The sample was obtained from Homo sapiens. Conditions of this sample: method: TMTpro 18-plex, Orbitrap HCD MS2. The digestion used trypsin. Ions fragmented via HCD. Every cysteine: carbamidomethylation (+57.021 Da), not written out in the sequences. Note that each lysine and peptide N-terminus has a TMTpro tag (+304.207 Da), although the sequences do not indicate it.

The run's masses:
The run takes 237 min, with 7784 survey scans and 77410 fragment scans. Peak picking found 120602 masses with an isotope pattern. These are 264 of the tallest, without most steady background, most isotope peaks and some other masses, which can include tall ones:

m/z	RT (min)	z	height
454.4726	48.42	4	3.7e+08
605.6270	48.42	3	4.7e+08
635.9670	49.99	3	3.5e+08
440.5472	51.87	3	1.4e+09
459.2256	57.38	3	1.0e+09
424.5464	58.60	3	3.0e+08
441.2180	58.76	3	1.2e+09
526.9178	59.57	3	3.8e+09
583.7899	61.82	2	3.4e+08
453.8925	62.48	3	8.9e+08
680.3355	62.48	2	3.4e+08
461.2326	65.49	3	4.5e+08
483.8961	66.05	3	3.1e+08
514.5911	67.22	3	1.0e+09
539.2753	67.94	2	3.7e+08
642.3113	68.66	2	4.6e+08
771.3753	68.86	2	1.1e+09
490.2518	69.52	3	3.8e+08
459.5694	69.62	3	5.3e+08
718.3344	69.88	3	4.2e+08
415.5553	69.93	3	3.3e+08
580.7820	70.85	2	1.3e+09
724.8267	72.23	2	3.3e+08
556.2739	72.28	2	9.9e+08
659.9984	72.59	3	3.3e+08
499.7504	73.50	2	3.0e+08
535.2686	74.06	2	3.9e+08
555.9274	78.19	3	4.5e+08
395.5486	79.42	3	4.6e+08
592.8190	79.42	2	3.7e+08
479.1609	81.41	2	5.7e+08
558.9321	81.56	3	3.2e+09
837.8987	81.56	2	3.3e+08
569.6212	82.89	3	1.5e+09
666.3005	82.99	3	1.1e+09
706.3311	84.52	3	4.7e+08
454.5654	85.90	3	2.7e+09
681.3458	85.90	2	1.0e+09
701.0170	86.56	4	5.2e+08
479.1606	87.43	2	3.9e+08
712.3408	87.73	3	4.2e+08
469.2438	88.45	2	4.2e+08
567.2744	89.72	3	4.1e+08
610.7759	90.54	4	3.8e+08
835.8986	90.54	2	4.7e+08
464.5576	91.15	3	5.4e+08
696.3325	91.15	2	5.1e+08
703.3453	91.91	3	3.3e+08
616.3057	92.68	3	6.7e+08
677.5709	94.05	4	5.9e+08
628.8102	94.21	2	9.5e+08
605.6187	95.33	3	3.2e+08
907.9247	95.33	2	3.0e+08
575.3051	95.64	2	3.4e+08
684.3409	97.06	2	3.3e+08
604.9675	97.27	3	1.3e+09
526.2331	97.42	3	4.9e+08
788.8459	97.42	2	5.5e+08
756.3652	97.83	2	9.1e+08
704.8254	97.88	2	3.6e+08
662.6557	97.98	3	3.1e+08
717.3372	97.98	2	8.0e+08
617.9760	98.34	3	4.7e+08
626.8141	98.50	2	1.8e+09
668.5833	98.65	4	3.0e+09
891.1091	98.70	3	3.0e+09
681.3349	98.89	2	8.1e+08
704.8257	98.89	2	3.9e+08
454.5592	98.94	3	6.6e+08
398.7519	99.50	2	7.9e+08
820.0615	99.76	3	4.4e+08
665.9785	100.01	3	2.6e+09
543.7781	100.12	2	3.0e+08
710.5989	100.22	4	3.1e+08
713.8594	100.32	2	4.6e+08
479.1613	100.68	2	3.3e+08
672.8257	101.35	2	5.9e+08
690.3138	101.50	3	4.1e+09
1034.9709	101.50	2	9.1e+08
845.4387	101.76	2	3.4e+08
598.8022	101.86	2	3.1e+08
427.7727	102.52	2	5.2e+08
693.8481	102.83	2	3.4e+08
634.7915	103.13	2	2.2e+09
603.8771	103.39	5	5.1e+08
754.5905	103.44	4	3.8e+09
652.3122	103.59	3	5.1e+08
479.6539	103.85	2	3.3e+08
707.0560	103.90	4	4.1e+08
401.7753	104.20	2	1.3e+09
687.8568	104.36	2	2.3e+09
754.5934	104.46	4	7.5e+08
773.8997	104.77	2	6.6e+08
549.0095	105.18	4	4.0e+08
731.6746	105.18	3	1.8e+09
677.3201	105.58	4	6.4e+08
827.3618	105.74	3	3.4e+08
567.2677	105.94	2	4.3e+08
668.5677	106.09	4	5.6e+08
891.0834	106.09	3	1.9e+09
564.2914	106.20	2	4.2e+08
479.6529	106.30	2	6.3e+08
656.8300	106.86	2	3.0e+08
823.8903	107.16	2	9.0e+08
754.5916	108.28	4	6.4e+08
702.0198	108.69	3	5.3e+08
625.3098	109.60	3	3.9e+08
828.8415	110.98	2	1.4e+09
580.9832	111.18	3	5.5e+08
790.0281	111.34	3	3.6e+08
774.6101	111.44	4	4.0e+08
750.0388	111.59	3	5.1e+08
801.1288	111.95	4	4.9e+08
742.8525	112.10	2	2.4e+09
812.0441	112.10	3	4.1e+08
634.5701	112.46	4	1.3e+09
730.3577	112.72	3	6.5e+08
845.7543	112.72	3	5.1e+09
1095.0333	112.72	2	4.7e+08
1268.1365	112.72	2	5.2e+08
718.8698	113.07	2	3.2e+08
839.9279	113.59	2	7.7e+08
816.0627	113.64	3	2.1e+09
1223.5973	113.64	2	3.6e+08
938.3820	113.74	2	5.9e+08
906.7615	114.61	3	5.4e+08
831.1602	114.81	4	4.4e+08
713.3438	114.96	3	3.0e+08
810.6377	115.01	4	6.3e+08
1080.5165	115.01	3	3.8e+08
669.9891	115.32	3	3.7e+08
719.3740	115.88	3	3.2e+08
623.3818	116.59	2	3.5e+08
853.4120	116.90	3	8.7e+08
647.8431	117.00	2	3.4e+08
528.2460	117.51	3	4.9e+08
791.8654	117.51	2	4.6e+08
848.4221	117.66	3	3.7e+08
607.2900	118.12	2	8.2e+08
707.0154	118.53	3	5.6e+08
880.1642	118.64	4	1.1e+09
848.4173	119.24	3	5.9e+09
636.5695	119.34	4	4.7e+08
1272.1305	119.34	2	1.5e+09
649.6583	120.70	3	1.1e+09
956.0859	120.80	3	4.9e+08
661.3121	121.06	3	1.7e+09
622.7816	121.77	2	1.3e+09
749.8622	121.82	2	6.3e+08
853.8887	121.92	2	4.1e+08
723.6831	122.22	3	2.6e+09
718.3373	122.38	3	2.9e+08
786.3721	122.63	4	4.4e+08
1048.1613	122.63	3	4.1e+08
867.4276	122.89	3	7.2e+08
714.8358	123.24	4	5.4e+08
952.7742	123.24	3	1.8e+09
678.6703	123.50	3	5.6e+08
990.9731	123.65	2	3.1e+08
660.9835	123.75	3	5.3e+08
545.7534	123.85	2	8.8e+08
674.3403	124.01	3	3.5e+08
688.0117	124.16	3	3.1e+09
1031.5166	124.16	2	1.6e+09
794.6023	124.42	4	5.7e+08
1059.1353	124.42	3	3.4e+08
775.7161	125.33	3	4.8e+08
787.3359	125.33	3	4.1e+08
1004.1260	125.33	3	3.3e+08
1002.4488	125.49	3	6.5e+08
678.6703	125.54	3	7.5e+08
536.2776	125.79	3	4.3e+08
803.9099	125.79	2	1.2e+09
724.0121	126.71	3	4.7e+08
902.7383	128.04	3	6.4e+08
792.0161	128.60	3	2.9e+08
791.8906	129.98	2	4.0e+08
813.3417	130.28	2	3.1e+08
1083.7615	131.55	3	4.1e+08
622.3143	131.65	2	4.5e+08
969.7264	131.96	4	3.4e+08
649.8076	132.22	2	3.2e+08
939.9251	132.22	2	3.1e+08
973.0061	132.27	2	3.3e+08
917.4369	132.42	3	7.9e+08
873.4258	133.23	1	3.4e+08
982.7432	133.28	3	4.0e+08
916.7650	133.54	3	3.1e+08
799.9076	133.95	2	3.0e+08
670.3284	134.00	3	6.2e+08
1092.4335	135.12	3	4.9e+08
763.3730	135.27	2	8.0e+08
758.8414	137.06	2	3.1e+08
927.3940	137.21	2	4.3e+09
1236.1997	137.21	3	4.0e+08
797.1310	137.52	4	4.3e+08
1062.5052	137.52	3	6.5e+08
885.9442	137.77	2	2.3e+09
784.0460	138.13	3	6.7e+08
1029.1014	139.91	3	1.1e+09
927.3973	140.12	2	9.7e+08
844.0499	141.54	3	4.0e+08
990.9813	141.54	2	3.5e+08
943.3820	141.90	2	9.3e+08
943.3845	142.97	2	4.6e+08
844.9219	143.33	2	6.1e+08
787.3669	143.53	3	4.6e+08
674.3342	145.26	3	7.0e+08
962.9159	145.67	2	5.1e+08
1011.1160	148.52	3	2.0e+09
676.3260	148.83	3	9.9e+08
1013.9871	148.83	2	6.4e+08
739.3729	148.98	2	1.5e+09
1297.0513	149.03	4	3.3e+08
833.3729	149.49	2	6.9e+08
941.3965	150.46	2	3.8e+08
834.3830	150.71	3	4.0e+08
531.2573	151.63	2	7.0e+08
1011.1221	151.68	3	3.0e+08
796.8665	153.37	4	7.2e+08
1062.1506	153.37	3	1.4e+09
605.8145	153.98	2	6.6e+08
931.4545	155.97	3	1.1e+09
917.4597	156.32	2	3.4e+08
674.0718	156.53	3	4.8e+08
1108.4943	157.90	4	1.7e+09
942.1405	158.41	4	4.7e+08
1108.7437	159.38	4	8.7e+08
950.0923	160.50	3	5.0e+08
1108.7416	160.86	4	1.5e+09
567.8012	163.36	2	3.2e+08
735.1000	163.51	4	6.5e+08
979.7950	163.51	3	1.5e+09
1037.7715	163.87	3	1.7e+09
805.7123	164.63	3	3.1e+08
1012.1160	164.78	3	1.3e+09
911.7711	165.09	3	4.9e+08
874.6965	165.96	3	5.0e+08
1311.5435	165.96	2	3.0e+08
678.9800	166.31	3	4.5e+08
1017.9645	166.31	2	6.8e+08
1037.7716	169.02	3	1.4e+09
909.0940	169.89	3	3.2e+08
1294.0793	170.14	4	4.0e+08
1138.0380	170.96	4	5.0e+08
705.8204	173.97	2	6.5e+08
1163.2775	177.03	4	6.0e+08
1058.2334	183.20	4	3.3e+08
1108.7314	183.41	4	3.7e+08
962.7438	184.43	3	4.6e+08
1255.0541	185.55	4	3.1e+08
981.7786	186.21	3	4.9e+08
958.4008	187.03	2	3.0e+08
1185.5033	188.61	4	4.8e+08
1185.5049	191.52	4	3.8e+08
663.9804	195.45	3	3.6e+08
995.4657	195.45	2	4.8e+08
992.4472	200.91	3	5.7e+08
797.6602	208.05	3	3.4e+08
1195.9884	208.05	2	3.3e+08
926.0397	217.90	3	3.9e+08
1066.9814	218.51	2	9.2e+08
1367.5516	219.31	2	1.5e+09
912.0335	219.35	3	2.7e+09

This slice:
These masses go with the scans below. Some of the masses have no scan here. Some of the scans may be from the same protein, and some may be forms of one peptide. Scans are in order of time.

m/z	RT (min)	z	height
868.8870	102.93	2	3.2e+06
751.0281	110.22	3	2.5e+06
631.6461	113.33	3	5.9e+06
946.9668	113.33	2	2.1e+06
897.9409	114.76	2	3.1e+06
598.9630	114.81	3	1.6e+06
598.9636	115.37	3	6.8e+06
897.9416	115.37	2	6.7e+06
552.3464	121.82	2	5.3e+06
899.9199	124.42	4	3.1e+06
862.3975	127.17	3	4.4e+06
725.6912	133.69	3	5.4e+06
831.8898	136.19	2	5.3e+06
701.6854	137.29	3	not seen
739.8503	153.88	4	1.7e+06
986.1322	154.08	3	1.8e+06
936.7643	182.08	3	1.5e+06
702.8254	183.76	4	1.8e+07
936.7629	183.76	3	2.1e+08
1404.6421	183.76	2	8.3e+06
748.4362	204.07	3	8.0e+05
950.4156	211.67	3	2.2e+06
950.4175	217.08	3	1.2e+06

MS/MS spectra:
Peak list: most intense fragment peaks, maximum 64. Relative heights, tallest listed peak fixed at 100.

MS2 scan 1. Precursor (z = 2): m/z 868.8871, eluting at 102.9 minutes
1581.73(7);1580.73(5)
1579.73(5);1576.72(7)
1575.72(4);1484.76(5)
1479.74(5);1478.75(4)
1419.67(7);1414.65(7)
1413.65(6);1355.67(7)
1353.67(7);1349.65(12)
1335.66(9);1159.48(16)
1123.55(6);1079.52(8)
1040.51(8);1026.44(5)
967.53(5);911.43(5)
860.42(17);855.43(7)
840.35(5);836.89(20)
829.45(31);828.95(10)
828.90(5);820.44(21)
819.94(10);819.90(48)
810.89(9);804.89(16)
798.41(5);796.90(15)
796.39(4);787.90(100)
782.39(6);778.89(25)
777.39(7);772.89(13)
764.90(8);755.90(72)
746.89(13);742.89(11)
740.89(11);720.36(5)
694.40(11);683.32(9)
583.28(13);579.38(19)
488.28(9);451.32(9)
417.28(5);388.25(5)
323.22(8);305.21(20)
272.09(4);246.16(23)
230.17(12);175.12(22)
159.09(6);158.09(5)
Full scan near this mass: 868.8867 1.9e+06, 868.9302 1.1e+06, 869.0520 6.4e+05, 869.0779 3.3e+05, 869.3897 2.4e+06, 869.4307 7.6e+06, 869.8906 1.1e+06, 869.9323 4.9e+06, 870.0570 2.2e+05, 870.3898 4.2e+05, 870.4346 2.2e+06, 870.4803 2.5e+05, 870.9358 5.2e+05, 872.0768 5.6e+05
Shortlist:
1) M(+15.99)M(+15.99)GGAGPGSS(+79.97)LEAR, possible
2) M(+15.99)M(+15.99)GGAGPGS(+79.97)SLEAR, possible
From: Isoform 3 of Protein Wiz (WIZ, O95785-3) (or a close relative)
Assigned peaks, taking the likeliest candidate:
158.09,y1-NH3
175.12,y1
246.16,y2
305.21,cleaved tag
488.28,y4
720.36,b5-CH4SO
777.39,b6-CH4SO
798.41,y8-H3PO4
819.90,p-H3PO4²⁺
836.89,p-CH4SO²⁺
855.43,y9-H3PO4
1040.51,y12-H3PO4

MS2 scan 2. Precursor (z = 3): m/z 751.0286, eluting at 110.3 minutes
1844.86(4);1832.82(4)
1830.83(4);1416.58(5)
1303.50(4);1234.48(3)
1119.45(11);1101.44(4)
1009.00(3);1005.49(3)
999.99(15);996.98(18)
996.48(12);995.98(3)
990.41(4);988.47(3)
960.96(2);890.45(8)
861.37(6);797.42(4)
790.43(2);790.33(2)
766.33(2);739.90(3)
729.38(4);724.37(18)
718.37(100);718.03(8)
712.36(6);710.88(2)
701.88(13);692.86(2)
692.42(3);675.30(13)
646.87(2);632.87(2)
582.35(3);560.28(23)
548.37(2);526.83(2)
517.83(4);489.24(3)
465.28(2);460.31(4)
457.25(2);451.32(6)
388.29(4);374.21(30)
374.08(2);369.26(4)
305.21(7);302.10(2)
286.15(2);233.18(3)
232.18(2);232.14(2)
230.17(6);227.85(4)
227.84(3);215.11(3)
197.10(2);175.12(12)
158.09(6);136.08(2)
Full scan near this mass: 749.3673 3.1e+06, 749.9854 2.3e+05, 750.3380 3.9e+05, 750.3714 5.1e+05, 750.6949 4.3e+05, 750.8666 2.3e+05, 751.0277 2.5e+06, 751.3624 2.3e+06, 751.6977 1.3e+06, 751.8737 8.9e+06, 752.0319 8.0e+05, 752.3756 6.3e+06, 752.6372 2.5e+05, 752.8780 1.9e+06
Shortlist:
1) KIS(+79.97)DEEADDADAAGR, confident
From: Chromodomain-helicase-DNA-binding protein 7 (CHD7, Q9P2D1)
Assigned peaks:
158.09,y1-NH3
175.12,y1
215.11,y2-NH3
232.14,y2
286.15,y3-NH3
302.10,int ADD
305.21,cleaved tag
369.26,b1²⁺
374.21,y4
460.31,b3-H3PO4²⁺
489.24,y5
517.83,b4-H3PO4²⁺
560.28,y6
582.35,b5-H3PO4²⁺
646.87,b6-H3PO4²⁺
675.30,y7
718.37,p-H3PO4³⁺
739.90,b8-H3PO4²⁺
790.33,y8
797.42,b9-H3PO4²⁺
861.37,y9
890.45,b11-H3PO4²⁺
990.41,y10
1101.44,y11-H2O
1119.45,y11
1234.48,y12
1303.50,y13-H3PO4
1416.58,y14-H3PO4

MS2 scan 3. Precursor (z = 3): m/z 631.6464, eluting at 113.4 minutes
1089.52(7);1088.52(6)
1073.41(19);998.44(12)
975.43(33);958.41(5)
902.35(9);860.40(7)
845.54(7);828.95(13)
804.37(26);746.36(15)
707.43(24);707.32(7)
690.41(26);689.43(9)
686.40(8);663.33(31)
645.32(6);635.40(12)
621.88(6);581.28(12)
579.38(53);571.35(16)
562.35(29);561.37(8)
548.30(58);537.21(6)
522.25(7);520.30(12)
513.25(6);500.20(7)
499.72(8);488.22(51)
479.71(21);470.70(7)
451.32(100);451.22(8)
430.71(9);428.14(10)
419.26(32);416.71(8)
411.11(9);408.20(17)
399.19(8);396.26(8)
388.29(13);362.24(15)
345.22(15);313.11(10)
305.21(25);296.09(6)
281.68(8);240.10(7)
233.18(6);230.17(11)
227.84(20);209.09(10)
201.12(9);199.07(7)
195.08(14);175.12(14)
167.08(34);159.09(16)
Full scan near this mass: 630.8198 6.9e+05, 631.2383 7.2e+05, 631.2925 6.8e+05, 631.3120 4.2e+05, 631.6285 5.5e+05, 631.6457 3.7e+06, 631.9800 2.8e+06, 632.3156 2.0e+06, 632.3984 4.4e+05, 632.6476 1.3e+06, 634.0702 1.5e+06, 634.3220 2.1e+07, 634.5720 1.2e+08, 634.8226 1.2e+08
Shortlist:
1) GGEDT(+79.97)NDLQQK, confident
From: Isoform 3 of Protein Wiz (WIZ, O95785-3) (or a close relative)
Assigned peaks:
281.68,y2-NH3²⁺
305.21,cleaved tag
362.24,b1
419.26,b2
451.32,y1
520.30,a3
548.30,b3
561.37,y2-H2O
562.35,y2-NH3
579.38,y2
645.32,b4-H2O
663.33,b4
689.43,y3-H2O
690.41,y3-NH3
707.43,y3
746.36,b5-H3PO4
860.40,b6-H3PO4
975.43,b7-H3PO4
1073.41,b7
1088.52,b8-H3PO4
1089.52,b8-H3PO4 13C

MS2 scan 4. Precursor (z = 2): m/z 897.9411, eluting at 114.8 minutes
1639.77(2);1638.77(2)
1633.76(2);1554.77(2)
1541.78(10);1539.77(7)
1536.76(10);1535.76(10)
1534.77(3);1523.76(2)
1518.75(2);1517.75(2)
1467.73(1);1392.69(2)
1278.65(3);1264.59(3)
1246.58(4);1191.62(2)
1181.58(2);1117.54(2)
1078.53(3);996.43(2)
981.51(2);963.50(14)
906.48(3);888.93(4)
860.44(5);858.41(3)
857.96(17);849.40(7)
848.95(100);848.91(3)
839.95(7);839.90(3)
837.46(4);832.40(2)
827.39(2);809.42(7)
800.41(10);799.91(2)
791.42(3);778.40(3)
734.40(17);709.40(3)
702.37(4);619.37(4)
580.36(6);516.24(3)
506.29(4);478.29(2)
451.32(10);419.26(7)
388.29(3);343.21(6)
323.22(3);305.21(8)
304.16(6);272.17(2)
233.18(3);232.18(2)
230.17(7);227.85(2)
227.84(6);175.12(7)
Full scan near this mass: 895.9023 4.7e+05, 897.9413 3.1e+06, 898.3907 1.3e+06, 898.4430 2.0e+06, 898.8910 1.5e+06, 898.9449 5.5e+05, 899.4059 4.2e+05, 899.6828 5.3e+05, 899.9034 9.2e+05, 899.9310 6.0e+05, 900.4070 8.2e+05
Shortlist:
1) NSLDGS(+79.97)QEEK, confident
From: Chromodomain-helicase-DNA-binding protein 7 (CHD7, Q9P2D1)
Assigned peaks:
305.21,cleaved tag
419.26,b1
451.32,y1
478.29,a2
506.29,b2
580.36,y2
619.37,b3
709.40,y3
734.40,b4
791.42,b5
837.46,y4
848.95,p-H3PO4²⁺
860.44,b6-H3PO4
888.93,p-H2O²⁺
906.48,y5-H3PO4
963.50,y6-H3PO4
1078.53,y7-H3PO4
1117.54,b8-H3PO4
1191.62,y8-H3PO4
1246.58,b9-H3PO4
1278.65,y9-H3PO4

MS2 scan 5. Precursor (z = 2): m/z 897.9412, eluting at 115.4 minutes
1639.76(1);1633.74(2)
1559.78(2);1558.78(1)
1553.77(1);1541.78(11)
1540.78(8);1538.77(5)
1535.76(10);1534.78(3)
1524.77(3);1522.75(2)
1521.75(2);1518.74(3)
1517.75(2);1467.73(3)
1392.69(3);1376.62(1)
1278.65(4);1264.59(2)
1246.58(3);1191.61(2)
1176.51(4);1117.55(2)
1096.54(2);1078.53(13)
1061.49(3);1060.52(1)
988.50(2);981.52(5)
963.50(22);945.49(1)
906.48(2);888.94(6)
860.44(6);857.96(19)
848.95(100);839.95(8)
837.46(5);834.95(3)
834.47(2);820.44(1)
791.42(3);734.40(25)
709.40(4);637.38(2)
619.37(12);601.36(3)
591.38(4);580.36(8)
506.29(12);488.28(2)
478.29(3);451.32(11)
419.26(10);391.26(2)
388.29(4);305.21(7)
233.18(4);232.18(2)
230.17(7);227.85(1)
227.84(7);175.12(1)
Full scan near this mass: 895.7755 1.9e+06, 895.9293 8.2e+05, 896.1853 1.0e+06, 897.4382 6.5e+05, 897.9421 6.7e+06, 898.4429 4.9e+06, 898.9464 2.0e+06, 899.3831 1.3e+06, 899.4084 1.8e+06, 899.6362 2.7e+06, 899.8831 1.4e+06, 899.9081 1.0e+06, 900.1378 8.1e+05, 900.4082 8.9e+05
Same precursor as scan 4. The peaks in common include that scan's b2, b3, b4, b5, y1, y2, y3 and y4.
Shortlist:
1) NSLDGS(+79.97)QEEK, confident
From: Chromodomain-helicase-DNA-binding protein 7 (CHD7, Q9P2D1)
Assigned peaks:
305.21,cleaved tag
391.26,a1
419.26,b1
451.32,y1
478.29,a2
488.28,b2-H2O
506.29,b2
580.36,y2
591.38,a3
601.36,b3-H2O
619.37,b3
709.40,y3
734.40,b4
791.42,b5
820.44,y4-NH3
837.46,y4
848.95,p-H3PO4²⁺
860.44,b6-H3PO4
888.94,p-H2O²⁺
906.48,y5-H3PO4
963.50,y6-H3PO4
988.50,b7-H3PO4
1061.49,y6
1078.53,y7-H3PO4
1117.55,b8-H3PO4
1176.51,y7
1191.61,y8-H3PO4
1246.58,b9-H3PO4
1278.65,y9-H3PO4
1376.62,y9

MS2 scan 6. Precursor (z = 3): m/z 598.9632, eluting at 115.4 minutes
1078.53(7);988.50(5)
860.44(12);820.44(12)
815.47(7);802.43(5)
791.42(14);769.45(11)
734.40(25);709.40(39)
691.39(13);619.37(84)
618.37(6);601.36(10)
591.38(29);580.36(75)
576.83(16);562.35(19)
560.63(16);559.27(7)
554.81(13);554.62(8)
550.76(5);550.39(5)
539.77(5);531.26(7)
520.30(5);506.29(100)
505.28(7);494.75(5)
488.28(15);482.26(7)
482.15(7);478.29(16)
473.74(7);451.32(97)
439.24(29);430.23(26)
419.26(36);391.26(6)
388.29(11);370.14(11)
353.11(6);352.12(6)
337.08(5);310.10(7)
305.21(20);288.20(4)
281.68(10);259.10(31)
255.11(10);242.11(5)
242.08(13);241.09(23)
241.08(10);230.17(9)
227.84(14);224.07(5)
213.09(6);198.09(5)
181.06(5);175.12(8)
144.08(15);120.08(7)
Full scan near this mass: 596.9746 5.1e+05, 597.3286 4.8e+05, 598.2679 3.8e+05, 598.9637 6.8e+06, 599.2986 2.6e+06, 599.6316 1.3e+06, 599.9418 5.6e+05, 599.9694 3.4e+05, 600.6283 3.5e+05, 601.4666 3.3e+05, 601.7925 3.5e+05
Same neutral mass as scan 5, at another charge and at about the same time. Recurring here: that scan's b1, b2, b3, b4, b5, y1, y2 and y3.
Shortlist:
1) NSLDGS(+79.97)QEEK, confident
From: Chromodomain-helicase-DNA-binding protein 7 (CHD7, Q9P2D1)
Assigned peaks:
281.68,y2-H2O²⁺
305.21,cleaved tag
391.26,a1
419.26,b1
451.32,y1
478.29,a2
482.26,y6-H3PO4²⁺
488.28,b2-H2O
506.29,b2
539.77,y7-H3PO4²⁺
562.35,y2-H2O
580.36,y2
591.38,a3
601.36,b3-H2O
619.37,b3
691.39,y3-H2O
709.40,y3
734.40,b4
791.42,b5
820.44,y4-NH3
860.44,b6-H3PO4
988.50,b7-H3PO4
1078.53,y7-H3PO4

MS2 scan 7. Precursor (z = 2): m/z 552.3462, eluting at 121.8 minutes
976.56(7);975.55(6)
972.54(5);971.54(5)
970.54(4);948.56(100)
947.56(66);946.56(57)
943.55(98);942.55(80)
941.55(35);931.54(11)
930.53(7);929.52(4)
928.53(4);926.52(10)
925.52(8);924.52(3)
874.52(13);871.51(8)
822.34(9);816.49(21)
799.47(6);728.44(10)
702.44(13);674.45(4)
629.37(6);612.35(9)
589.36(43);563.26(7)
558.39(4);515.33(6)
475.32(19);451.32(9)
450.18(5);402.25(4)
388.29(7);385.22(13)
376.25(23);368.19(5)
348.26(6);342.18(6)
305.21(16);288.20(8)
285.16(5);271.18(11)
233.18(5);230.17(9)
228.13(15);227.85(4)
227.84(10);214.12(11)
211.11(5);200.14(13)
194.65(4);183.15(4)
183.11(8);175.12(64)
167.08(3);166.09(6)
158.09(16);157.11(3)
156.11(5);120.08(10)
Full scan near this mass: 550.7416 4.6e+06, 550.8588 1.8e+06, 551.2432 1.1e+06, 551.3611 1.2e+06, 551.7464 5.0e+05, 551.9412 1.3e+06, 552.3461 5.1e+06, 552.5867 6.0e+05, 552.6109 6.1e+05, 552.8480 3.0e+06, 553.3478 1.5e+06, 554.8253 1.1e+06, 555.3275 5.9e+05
Shortlist:
1) AVNLNLR, confident
From: Protein PIMREG (PIMREG, Q9BSJ6)
Assigned peaks:
157.11,y1-H2O
158.09,y1-NH3
175.12,y1
271.18,y2-NH3
288.20,y2
305.21,cleaved tag
342.18,int NLN
348.26,a1
376.25,b1
385.22,y3-NH3
402.25,y3
475.32,b2
515.33,y4
589.36,b3
612.35,y5-NH3
629.37,y5
674.45,a4
702.44,b4
728.44,y6
816.49,b5

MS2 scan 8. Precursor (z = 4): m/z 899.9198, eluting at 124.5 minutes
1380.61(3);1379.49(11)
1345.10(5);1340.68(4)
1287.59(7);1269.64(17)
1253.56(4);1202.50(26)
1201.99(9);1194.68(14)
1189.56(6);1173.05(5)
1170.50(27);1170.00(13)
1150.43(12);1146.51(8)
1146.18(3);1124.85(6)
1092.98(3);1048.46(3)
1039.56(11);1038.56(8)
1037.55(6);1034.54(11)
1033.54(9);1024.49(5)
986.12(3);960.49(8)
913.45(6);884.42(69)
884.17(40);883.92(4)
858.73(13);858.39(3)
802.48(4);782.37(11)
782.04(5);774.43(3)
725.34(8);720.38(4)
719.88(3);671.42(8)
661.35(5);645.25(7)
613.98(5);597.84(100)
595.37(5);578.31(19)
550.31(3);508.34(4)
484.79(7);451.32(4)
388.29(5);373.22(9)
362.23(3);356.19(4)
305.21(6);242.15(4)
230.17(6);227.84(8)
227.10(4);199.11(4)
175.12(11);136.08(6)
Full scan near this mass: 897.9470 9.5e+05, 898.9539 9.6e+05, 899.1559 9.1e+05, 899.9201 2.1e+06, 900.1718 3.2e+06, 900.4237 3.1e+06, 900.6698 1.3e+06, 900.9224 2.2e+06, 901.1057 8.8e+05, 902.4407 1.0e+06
Shortlist:
1) GTDM(+15.99)LADGGDGGEFDREDEDPEYKPTR, probable
From: Chromodomain-helicase-DNA-binding protein 7 (CHD7, Q9P2D1)
Assigned peaks:
136.08,imm Y
175.12,y1
305.21,cleaved tag
356.19,y3-NH3
362.23,b1
373.22,y3
484.79,y5²⁺
550.31,a3
578.31,b3
597.84,y7²⁺
661.35,b4-CH4SO
719.88,y9²⁺
720.38,y9²⁺ 13C
725.34,b4
774.43,b5-CH4SO
782.04,y17³⁺
782.37,y17³⁺ 13C
858.39,y20³⁺
883.92,p-CH4SO⁴⁺
960.49,b7-CH4SO
1024.49,b7
1189.56,b10-CH4SO
1194.68,y7
1201.99,b20²⁺
1202.50,b20²⁺ 13C
1253.56,b10

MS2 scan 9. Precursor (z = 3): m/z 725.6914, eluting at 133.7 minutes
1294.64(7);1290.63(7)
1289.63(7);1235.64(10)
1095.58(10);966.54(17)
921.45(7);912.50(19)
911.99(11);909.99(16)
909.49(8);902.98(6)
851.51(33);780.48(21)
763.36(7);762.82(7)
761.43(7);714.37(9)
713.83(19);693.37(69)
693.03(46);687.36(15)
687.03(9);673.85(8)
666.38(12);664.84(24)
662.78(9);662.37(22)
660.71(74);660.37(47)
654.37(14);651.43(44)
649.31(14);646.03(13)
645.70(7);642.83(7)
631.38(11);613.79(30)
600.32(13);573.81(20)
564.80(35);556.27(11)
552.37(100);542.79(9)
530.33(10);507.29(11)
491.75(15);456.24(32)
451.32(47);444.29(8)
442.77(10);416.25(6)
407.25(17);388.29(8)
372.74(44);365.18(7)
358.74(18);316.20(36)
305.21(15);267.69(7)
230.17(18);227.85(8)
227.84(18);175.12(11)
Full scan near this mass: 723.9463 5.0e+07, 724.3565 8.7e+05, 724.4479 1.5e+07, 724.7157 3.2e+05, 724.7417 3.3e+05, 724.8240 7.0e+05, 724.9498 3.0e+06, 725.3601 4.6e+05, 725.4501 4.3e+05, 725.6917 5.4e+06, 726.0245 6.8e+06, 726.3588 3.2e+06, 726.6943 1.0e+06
Shortlist:
1) RTS(+79.97)LS(+79.97)AEDAEVTK, probable
2) RT(+79.97)SLS(+79.97)AEDAEVTK, unlikely
From: Chromodomain-helicase-DNA-binding protein 7 (CHD7, Q9P2D1)
Assigned peaks, taking the likeliest candidate:
305.21,cleaved tag
316.20,b3-H3PO4²⁺
365.18,b3²⁺
372.74,b4-H3PO4²⁺
451.32,y1
456.24,b5-H3PO4²⁺
491.75,b6-H3PO4²⁺
552.37,y2
556.27,b7-H3PO4²⁺
613.79,b8-H3PO4²⁺
631.38,b3-H3PO4
649.31,b9-H3PO4²⁺
651.43,y3
662.78,b8²⁺
693.03,p-H3PO4³⁺
693.37,p-H3PO4³⁺ 13C
713.83,b10-H3PO4²⁺
762.82,b10²⁺
763.36,b11-H3PO4²⁺
780.48,y4
851.51,y5
966.54,y6
1095.58,y7
1235.64,y9-H3PO4

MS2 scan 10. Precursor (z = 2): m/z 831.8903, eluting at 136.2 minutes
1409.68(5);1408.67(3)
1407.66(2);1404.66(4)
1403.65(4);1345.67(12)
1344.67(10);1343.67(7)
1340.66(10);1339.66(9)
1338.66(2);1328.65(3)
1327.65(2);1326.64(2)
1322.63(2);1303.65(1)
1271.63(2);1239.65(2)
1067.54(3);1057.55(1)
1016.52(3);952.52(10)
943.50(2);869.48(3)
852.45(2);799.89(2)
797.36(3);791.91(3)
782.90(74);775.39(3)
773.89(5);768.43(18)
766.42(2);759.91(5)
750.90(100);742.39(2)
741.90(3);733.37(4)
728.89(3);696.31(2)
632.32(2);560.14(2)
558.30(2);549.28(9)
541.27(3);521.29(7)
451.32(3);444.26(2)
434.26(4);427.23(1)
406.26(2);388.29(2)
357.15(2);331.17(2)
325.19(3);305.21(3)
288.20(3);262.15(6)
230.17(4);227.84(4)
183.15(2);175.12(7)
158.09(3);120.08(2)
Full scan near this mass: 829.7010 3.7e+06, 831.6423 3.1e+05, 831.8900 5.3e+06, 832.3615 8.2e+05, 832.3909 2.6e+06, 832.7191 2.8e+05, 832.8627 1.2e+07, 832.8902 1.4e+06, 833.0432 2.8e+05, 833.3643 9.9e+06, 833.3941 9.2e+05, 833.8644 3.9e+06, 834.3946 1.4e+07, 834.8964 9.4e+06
Shortlist:
1) EDM(+15.99)TPLNLS(+79.97)SR, confident
From: Isoform 3 of Protein Wiz (WIZ, O95785-3) (or a close relative)
Assigned peaks:
158.09,y1-NH3
175.12,y1
262.15,y2
305.21,cleaved tag
325.19,int PLN
331.17,y3-H3PO4
406.26,a1
434.26,b1
444.26,y4-H3PO4
521.29,a2
549.28,b2
558.30,y5-H3PO4
632.32,b3-CH4SO
696.31,b3
733.37,b4-CH4SO
768.43,y7-H3PO4
782.90,p-H3PO4²⁺
797.36,b4
799.89,p-CH4SO²⁺
869.48,y8-H3PO4
943.50,b6-CH4SO
1016.52,y9-H3PO4
1057.55,b7-CH4SO
1303.65,b9-H3PO4

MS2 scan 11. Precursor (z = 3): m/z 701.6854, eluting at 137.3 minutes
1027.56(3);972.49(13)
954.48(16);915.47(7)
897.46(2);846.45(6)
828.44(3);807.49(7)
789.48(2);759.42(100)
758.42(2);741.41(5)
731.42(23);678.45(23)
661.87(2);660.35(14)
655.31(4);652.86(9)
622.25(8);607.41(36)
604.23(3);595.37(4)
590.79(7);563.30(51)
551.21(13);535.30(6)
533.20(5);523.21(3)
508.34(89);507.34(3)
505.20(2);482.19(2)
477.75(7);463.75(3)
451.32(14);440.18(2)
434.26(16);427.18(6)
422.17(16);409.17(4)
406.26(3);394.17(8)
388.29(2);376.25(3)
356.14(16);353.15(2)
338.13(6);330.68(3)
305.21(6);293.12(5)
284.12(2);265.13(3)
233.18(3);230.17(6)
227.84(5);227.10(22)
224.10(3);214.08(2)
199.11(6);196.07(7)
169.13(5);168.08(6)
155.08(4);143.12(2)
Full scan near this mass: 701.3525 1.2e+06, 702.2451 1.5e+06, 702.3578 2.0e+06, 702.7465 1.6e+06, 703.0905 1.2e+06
Shortlist:
1) EEPVSS(+79.97)GPEEAVGK, confident
From: Nucleolar protein 56 (NOP56, O00567)
Assigned peaks:
155.08,int GP
199.11,int EP-CO
227.10,int EP
284.12,int GPE
305.21,cleaved tag
338.13,int PEE-H2O
356.14,int PEE
406.26,a1
427.18,int PEEA
434.26,b1
451.32,y1
508.34,y2
535.30,a2
563.30,b2
607.41,y3
660.35,b3
678.45,y4
731.42,a4
741.41,b4-H2O
759.42,b4
789.48,y5-H2O
807.49,y5
828.44,b5-H2O
846.45,b5
915.47,b6-H3PO4
972.49,b7-H3PO4

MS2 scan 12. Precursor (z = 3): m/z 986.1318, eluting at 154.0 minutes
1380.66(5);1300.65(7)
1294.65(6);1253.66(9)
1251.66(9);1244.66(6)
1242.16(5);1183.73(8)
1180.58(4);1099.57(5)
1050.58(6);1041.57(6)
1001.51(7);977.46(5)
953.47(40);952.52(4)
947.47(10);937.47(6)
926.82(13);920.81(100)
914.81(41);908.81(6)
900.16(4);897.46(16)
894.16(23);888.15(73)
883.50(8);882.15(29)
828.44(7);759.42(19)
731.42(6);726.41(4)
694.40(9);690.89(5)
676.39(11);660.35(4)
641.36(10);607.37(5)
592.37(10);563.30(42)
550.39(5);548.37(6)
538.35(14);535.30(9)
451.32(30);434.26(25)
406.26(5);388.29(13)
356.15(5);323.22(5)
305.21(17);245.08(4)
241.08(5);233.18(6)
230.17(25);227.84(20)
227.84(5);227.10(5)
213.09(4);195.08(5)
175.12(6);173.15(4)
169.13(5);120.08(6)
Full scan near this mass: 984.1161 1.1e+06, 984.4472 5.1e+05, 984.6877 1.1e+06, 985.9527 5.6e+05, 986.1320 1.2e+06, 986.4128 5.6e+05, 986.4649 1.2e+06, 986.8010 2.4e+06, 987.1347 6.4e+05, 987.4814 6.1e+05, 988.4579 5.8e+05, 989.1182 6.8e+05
Relative to scan 11, the neutral mass is about 853.34 Da heavier. Recurring here: that scan's b1, b2, b3, b4 and y1.
Shortlist:
1) EEPVS(+79.97)S(+79.97)GPEEAVGKSS(+79.97)SK, likely
2) EEPVS(+79.97)S(+79.97)GPEEAVGKS(+79.97)SSK, unlikely
From: Nucleolar protein 56 (NOP56, O00567)
Assigned peaks, taking the likeliest candidate:
305.21,cleaved tag
356.15,int PEE
406.26,a1
434.26,b1
451.32,y1
535.30,a2
538.35,y2
563.30,b2
592.37,y6-H3PO4²⁺
607.37,y3-H3PO4
641.36,y6²⁺
660.35,b3
690.89,y7²⁺
694.40,y4-H3PO4
726.41,y8²⁺
731.42,a4
759.42,b4
828.44,b5-H3PO4
883.50,y12-H3PO4²⁺
953.47,p-H3PO4³⁺
1183.73,y6-H3PO4

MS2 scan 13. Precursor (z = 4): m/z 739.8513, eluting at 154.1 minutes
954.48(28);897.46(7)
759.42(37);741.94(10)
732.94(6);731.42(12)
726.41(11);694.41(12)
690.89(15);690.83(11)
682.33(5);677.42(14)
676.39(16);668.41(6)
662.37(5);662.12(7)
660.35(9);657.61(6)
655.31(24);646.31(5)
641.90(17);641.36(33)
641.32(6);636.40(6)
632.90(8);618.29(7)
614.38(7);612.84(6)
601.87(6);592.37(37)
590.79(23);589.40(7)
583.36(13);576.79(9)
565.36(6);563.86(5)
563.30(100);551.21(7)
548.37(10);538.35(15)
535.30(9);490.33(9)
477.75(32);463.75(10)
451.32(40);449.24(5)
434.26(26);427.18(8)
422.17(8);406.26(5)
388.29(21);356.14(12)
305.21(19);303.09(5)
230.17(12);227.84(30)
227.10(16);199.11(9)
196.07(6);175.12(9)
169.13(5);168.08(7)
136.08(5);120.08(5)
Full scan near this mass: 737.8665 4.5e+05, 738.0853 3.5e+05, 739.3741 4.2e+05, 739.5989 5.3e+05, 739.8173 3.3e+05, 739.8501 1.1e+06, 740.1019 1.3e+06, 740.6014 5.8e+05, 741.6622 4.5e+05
Relative to scan 11, the neutral mass is about 853.34 Da heavier. Shared peaks include that scan's b1, b2, b3, b4 and y1.
Shortlist:
1) EEPVS(+79.97)S(+79.97)GPEEAVGKSS(+79.97)SK, possible
2) EEPVS(+79.97)S(+79.97)GPEEAVGKS(+79.97)SSK, possible
From: Nucleolar protein 56 (NOP56, O00567)
Assigned peaks, taking the likeliest candidate:
199.11,int EP-CO
227.10,int EP
305.21,cleaved tag
356.14,int PEE
406.26,a1
427.18,int PEEA
434.26,b1
451.32,y1
490.33,int GK
535.30,a2
538.35,y2
563.30,b2
563.86,y5-H3PO4²⁺
589.40,int VGK
592.37,y6-H3PO4²⁺
612.84,y5²⁺
641.36,y6²⁺
641.90,y7-H3PO4²⁺
660.35,b3
677.42,y8-H3PO4²⁺
690.89,y7²⁺
694.41,y4-H3PO4
726.41,y8²⁺
731.42,a4
741.94,y9-H3PO4²⁺
759.42,b4

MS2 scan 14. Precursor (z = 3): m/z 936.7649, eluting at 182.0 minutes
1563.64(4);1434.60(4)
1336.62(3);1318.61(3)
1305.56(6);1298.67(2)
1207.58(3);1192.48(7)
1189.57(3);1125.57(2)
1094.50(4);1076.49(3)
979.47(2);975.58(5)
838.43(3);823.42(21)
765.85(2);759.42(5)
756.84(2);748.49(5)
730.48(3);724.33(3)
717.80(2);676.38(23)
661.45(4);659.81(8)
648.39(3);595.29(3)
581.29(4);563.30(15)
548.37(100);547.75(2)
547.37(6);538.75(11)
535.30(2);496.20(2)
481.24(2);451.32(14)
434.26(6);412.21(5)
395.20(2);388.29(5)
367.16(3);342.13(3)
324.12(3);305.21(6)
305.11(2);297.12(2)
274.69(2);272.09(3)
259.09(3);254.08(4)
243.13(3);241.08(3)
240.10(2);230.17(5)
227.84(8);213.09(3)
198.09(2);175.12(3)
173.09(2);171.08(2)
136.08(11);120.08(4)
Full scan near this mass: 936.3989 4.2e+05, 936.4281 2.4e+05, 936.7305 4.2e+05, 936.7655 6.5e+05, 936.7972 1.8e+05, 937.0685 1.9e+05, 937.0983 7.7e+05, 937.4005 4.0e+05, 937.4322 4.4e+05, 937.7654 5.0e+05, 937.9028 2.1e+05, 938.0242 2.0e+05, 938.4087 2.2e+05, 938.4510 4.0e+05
Shortlist:
1) EELM(+15.99)SS(+79.97)DLEETAGS(+79.97)TSIPK, possible
2) EELM(+15.99)S(+79.97)SDLEETAGS(+79.97)TSIPK, unlikely
3) EELM(+15.99)SS(+79.97)DLEETAGST(+79.97)SIPK, unlikely
4) EELM(+15.99)S(+79.97)SDLEETAGST(+79.97)SIPK, unlikely
From: Nucleolar protein 56 (NOP56, O00567)
Assigned peaks, taking the likeliest candidate:
173.09,int TA
241.08,int EE-H2O
243.13,int EL
259.09,int EE
274.69,y2²⁺
305.21,cleaved tag
434.26,b1
451.32,y1
535.30,a2
548.37,y2
563.30,b2
648.39,a3
661.45,y3
676.38,b3
730.48,y4-H2O
748.49,y4
759.42,b4-CH4SO
823.42,b4
975.58,y7-H3PO4
979.47,b6-H3PO4
1094.50,b7-H3PO4
1192.48,b7
1207.58,b8-H3PO4
1305.56,b8
1336.62,b9-H3PO4
1434.60,b9
1563.64,b10

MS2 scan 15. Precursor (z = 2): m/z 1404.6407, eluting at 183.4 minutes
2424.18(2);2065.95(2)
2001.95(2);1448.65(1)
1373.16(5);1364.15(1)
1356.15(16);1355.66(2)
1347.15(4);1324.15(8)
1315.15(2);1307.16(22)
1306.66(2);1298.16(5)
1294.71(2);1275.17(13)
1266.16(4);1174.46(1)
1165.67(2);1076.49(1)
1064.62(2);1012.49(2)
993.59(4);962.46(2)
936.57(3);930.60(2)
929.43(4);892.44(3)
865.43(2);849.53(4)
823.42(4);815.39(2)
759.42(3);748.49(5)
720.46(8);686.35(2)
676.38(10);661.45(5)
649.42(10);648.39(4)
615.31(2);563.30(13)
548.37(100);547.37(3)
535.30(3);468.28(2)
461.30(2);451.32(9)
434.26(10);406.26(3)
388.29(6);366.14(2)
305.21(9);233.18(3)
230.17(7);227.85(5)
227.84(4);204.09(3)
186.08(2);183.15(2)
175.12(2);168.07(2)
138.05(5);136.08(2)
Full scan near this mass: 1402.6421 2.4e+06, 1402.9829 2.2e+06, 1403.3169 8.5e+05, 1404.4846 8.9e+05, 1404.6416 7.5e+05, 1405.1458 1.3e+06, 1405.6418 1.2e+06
Shortlist:
1) EELM(+15.99)S(+79.97)S(+79.97)DLEETAGSTSIPK, confident
From: Nucleolar protein 56 (NOP56, O00567)
Assigned peaks:
305.21,cleaved tag
406.26,a1
434.26,b1
451.32,y1
535.30,a2
548.37,y2
563.30,b2
648.39,a3
661.45,y3
676.38,b3
748.49,y4
759.42,b4-CH4SO
823.42,b4
849.53,y5
892.44,b5-H3PO4
936.57,y6
993.59,y7
1064.62,y8
1165.67,y9
1174.46,b7-H3PO4
1294.71,y10
1355.66,p-H3PO4²⁺

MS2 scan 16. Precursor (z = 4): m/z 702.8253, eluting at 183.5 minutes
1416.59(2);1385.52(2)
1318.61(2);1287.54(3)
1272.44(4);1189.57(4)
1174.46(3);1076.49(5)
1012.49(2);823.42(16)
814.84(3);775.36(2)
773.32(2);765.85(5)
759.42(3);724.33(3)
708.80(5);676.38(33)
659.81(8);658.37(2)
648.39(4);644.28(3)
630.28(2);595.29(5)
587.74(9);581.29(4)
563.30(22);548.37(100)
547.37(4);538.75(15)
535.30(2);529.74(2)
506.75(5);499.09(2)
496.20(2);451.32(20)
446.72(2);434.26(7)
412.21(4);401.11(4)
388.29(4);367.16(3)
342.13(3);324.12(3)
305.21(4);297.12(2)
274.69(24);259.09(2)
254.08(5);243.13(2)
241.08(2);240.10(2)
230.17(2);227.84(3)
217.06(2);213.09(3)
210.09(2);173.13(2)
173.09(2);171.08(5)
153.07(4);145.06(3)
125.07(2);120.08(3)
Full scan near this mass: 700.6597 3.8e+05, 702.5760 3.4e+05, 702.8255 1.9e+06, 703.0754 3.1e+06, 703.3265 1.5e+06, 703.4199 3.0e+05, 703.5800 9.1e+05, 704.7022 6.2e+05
Same neutral mass as scan 15, at another charge and at about the same time. The peaks in common include scan 15's b1, b2, b3, b4, y1 and y2.
Shortlist:
1) EELM(+15.99)S(+79.97)S(+79.97)DLEETAGSTSIPK, confident
From: Nucleolar protein 56 (NOP56, O00567)
Assigned peaks:
145.06,int GS
173.09,int TA
241.08,int EE-H2O
243.13,int EL
259.09,int EE
274.69,y2²⁺
305.21,cleaved tag
434.26,b1
451.32,y1
535.30,a2
548.37,y2
563.30,b2
648.39,a3
658.37,b3-H2O
676.38,b3
759.42,b4-CH4SO
823.42,b4
1174.46,b7-H3PO4
1272.44,b7
1287.54,b8-H3PO4
1385.52,b8
1416.59,b9-H3PO4

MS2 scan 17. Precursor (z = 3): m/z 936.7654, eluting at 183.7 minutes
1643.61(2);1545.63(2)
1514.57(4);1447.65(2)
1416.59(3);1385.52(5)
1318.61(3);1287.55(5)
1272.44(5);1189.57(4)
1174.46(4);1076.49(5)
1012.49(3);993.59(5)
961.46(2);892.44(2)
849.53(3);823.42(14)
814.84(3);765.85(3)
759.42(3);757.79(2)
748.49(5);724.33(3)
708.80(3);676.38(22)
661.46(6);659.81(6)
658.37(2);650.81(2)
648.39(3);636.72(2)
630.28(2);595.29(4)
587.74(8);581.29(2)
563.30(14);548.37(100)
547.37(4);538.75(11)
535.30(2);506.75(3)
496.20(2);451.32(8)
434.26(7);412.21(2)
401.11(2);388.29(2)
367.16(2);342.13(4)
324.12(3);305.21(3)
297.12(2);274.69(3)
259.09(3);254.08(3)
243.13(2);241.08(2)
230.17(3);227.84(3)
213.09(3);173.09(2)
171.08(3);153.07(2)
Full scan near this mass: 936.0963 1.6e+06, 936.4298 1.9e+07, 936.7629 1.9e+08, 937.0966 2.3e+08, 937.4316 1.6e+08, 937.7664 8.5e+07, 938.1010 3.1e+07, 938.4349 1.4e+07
Same neutral mass as scan 16, at another charge and at about the same time. Recurring here: that scan's b2, b3, b4, b7, b8, y1, y2 and y2²⁺.
Shortlist:
1) EELM(+15.99)S(+79.97)S(+79.97)DLEETAGSTSIPK, confident
From: Nucleolar protein 56 (NOP56, O00567)
Assigned peaks:
173.09,int TA
241.08,int EE-H2O
243.13,int EL
259.09,int EE
274.69,y2²⁺
305.21,cleaved tag
434.26,b1
451.32,y1
535.30,a2
548.37,y2
563.30,b2
648.39,a3
658.37,b3-H2O
661.46,y3
676.38,b3
748.49,y4
759.42,b4-CH4SO
823.42,b4
849.53,y5
892.44,b5-H3PO4
993.59,y7
1174.46,b7-H3PO4
1272.44,b7
1287.55,b8-H3PO4
1385.52,b8
1416.59,b9-H3PO4
1514.57,b9
1545.63,b10-H3PO4
1643.61,b10

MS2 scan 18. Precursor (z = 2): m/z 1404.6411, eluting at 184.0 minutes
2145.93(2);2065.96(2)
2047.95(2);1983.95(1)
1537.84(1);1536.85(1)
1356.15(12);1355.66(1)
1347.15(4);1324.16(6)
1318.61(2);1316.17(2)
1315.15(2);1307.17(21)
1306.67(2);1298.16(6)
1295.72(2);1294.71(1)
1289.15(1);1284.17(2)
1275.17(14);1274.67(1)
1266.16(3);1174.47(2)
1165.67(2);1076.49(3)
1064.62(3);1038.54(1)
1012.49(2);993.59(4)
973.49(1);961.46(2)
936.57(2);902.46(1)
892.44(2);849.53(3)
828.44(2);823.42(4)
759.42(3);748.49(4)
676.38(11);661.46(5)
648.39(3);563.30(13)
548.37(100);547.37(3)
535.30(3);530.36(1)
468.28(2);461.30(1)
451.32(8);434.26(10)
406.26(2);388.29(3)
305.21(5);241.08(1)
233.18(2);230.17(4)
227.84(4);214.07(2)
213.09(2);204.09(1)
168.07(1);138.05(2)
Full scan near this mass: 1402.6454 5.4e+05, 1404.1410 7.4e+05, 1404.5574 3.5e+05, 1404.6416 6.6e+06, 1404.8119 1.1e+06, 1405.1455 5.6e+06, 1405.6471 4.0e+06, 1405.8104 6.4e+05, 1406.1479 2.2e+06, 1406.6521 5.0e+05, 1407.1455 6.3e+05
Same precursor as scan 15. Recurring here: scan 15's y3, y4, y5, y6, y7, y8, y9 and y10.
Shortlist:
1) EELM(+15.99)S(+79.97)S(+79.97)DLEETAGSTSIPK, confident
From: Nucleolar protein 56 (NOP56, O00567)
Assigned peaks:
305.21,cleaved tag
406.26,a1
434.26,b1
451.32,y1
530.36,y2-H2O
535.30,a2
548.37,y2
563.30,b2
648.39,a3
661.46,y3
676.38,b3
748.49,y4
759.42,b4-CH4SO
823.42,b4
849.53,y5
892.44,b5-H3PO4
936.57,y6
993.59,y7
1064.62,y8
1165.67,y9
1174.47,b7-H3PO4
1294.71,y10
1295.72,y10 13C
1355.66,p-H3PO4²⁺
1536.85,y12
1537.84,y12 13C

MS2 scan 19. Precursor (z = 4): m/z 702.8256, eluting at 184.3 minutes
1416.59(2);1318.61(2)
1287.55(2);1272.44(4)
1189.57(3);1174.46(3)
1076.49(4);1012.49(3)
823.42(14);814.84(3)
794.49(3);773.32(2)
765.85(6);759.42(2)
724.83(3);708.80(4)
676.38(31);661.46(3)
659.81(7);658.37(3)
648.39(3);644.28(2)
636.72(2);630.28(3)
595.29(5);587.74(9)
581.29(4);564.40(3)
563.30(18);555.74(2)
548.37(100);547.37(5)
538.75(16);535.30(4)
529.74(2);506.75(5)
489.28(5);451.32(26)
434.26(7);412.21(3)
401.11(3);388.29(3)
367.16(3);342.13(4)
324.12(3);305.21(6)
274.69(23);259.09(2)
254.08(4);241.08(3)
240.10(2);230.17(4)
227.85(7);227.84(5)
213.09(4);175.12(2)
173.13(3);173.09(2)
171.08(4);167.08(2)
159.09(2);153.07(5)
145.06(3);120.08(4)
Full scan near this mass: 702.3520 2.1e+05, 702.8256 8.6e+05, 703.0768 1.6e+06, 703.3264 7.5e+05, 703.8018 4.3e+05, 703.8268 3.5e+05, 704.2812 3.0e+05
The same neutral mass as scan 17, at another charge. The peaks in common include that scan's b2, b3, b4, b7, y1, y2, y2²⁺ and y3.
Shortlist:
1) EELM(+15.99)S(+79.97)S(+79.97)DLEETAGSTSIPK, confident
From: Nucleolar protein 56 (NOP56, O00567)
Assigned peaks:
145.06,int GS
173.09,int TA
241.08,int EE-H2O
259.09,int EE
274.69,y2²⁺
305.21,cleaved tag
434.26,b1
451.32,y1
535.30,a2
548.37,y2
563.30,b2
648.39,a3
658.37,b3-H2O
661.46,y3
676.38,b3
759.42,b4-CH4SO
823.42,b4
1174.46,b7-H3PO4
1272.44,b7
1287.55,b8-H3PO4
1416.59,b9-H3PO4

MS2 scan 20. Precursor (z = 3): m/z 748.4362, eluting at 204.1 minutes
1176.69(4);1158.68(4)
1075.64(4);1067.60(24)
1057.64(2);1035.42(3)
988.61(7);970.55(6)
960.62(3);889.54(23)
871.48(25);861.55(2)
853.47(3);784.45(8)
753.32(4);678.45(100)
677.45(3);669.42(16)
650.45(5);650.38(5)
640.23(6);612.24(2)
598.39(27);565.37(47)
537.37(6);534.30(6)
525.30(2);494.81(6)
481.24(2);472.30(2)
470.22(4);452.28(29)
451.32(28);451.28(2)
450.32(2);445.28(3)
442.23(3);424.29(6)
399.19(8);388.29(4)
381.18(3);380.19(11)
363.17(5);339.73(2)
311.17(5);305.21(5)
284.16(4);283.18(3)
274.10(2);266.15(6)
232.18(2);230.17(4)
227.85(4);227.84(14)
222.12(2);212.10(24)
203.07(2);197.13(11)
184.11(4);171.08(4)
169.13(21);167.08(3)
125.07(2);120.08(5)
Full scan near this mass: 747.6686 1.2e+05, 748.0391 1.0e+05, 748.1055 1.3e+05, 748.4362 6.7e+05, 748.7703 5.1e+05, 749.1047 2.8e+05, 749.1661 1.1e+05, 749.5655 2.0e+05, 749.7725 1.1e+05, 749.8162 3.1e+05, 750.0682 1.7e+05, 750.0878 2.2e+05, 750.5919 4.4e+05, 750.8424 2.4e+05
Shortlist:
1) FILPNVSTPVSDAFK, confident
From: Chromodomain-helicase-DNA-binding protein 7 (CHD7, Q9P2D1)
Assigned peaks:
120.08,imm F
169.13,int PV-CO
184.11,int PN-CO
197.13,int PV
203.07,int SD
212.10,int PN
266.15,int PVS-H2O
274.10,int SDA
284.16,int PVS
305.21,cleaved tag
311.17,int PNV
399.19,int PVSD
424.29,a1
451.32,y1
452.28,b1
470.22,int PVSDA
525.30,y7-H2O²⁺
534.30,y7²⁺
537.37,a2
565.37,b2
598.39,y2
650.45,a3
669.42,y3
678.45,b3
784.45,y4
853.47,y5-H2O
861.55,a5
871.48,y5
889.54,b5
960.62,a6
970.55,y6
988.61,b6
1057.64,b7-H2O
1067.60,y7
1075.64,b7
1158.68,b8-H2O
1176.69,b8

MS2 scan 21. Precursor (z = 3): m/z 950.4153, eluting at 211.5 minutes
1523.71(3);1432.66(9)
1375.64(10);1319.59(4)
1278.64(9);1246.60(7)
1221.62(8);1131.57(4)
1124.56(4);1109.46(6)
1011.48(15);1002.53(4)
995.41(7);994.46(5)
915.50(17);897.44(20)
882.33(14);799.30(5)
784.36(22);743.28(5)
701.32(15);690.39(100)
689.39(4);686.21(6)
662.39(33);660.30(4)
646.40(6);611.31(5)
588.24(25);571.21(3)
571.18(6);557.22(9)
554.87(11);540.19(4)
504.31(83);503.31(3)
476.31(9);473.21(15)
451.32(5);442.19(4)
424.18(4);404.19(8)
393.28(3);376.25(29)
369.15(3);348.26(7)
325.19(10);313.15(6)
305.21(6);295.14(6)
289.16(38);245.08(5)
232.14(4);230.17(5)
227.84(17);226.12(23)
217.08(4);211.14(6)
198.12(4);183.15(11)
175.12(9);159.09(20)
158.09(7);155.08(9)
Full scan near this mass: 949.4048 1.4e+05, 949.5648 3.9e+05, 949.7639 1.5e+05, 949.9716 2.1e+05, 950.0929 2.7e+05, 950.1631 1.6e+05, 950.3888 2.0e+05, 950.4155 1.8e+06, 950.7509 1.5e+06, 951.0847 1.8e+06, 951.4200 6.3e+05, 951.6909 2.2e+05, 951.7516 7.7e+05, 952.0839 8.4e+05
Shortlist:
1) AQWPQSEDEGPLNLT(+79.97)LDS(+79.97)DGGR, confident
From: Isoform 3 of Protein Wiz (WIZ, O95785-3)
Assigned peaks:
155.08,int GP
158.09,y1-NH3
159.09,imm W
175.12,y1
183.15,int PL-CO
198.12,int PQ-CO
211.14,int PL
217.08,int SE
226.12,int PQ
232.14,y2
245.08,int ED
289.16,y3
295.14,int PQS-H2O
305.21,cleaved tag
313.15,int PQS
325.19,int PLN
348.26,a1
376.25,b1
404.19,y4
442.19,int PQSE
473.21,y5-H3PO4
476.31,a2
504.31,b2
557.22,int PQSED
571.18,y5
588.24,y6-H3PO4
660.30,y12-H3PO4²⁺
662.39,a3
686.21,y6
690.39,b3
701.32,y7-H3PO4
799.30,y7
882.33,y8-H3PO4
915.50,b5
995.41,y9-H3PO4
1002.53,b6
1109.46,y10-H3PO4
1131.57,b7
1246.60,b8
1319.59,y12-H3PO4
1375.64,b9
1432.66,b10

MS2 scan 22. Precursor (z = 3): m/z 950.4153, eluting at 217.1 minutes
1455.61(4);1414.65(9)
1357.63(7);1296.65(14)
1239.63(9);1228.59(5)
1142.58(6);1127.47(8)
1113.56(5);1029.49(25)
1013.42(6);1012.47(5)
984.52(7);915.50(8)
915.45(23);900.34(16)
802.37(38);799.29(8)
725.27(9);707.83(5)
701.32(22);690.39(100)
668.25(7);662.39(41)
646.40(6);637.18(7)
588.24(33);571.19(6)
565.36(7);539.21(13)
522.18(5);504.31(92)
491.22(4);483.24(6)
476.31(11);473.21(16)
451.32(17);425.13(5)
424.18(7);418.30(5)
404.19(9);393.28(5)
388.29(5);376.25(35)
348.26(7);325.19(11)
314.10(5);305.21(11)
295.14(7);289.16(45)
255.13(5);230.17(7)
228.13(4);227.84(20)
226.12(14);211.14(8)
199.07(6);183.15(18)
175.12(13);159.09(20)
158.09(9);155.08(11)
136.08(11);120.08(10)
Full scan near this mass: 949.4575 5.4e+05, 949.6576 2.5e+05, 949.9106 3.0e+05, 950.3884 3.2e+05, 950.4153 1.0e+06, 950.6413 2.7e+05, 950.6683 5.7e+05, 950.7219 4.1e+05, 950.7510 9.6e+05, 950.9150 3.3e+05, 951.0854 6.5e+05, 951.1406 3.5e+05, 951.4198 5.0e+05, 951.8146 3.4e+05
Same precursor as scan 21, but 6 min later. A modification may sit on another residue here, which would move the fragments between the two sites. Shared peaks include scan 21's b2, b3, b5, y1, y3, y4, y5 and y7.
Shortlist:
1) AQWPQS(+79.97)EDEGPLNLTLDS(+79.97)DGGR, confident
From: Isoform 3 of Protein Wiz (WIZ, O95785-3)
Assigned peaks:
155.08,int GP
158.09,y1-NH3
159.09,imm W
175.12,y1
183.15,int PL-CO
211.14,int PL
226.12,int PQ
228.13,int LN
289.16,y3
305.21,cleaved tag
325.19,int PLN
348.26,a1
376.25,b1
404.19,y4
473.21,y5-H3PO4
476.31,a2
504.31,b2
571.19,y5
588.24,y6-H3PO4
637.18,int PQS(+79.97)ED
662.39,a3
690.39,b3
701.32,y7-H3PO4
799.29,y7
802.37,y8-H3PO4
900.34,y8
915.45,y9-H3PO4
915.50,b5
984.52,b6-H3PO4
1013.42,y9
1029.49,y10-H3PO4
1113.56,b7-H3PO4
1127.47,y10
1142.58,y11-H3PO4
1228.59,b8-H3PO4
1239.63,y12-H3PO4
1296.65,y13-H3PO4
1357.63,b9-H3PO4
1414.65,b10-H3PO4
1455.61,b9

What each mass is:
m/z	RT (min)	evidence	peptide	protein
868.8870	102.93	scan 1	M(+15.99)M(+15.99)GGAGPGSS(+79.97)LEAR (site uncertain)	WIZ (or a close relative)
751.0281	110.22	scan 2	KIS(+79.97)DEEADDADAAGR	CHD7
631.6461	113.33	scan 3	GGEDT(+79.97)NDLQQK	WIZ (or a close relative)
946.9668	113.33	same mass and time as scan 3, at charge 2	GGEDT(+79.97)NDLQQK	WIZ (or a close relative)
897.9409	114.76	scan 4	NSLDGS(+79.97)QEEK	CHD7
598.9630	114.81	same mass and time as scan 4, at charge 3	NSLDGS(+79.97)QEEK	CHD7
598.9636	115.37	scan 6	NSLDGS(+79.97)QEEK	CHD7
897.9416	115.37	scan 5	NSLDGS(+79.97)QEEK	CHD7
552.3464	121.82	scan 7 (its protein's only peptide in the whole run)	AVNLNLR	PIMREG (rests on one peptide)
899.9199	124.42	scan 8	GTDM(+15.99)LADGGDGGEFDREDEDPEYKPTR	CHD7
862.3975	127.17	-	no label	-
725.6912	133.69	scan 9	RTS(+79.97)LS(+79.97)AEDAEVTK (site uncertain)	CHD7
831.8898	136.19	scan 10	EDM(+15.99)TPLNLS(+79.97)SR	WIZ (or a close relative)
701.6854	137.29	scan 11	EEPVSS(+79.97)GPEEAVGK	NOP56
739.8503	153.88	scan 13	EEPVS(+79.97)S(+79.97)GPEEAVGKSS(+79.97)SK (site uncertain)	NOP56
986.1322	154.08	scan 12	EEPVS(+79.97)S(+79.97)GPEEAVGKSS(+79.97)SK (site uncertain)	NOP56
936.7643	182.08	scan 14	EELM(+15.99)SS(+79.97)DLEETAGS(+79.97)TSIPK (site uncertain)	NOP56
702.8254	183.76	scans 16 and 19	EELM(+15.99)S(+79.97)S(+79.97)DLEETAGSTSIPK	NOP56
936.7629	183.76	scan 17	EELM(+15.99)S(+79.97)S(+79.97)DLEETAGSTSIPK	NOP56
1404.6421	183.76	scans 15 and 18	EELM(+15.99)S(+79.97)S(+79.97)DLEETAGSTSIPK	NOP56
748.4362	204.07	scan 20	FILPNVSTPVSDAFK	CHD7
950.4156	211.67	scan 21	AQWPQSEDEGPLNLT(+79.97)LDS(+79.97)DGGR	WIZ
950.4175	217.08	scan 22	AQWPQS(+79.97)EDEGPLNLTLDS(+79.97)DGGR	WIZ

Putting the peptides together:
- Scans 1, 3, 10, 21 and 22: 4 peptides of Isoform 3 of Protein Wiz (WIZ, O95785-3). These scans cover residues 201-222, 427-440, 524-534 and 864-874 of its 965 residues. 3 of the peptides could also come from a close relative.
- Scans 2, 4, 5, 6, 8, 9 and 20: 5 peptides of Chromodomain-helicase-DNA-binding protein 7 (CHD7, Q9P2D1). These scans cover residues 632-641, 766-780, 1835-1861, 2465-2479 and 2531-2543 of its 2997 residues.
- Scans 11, 12, 13, 14, 15, 16, 17, 18 and 19: 3 peptides of Nucleolar protein 56 (NOP56, O00567). These scans cover residues 515-533 and 565-582 of its 594 residues.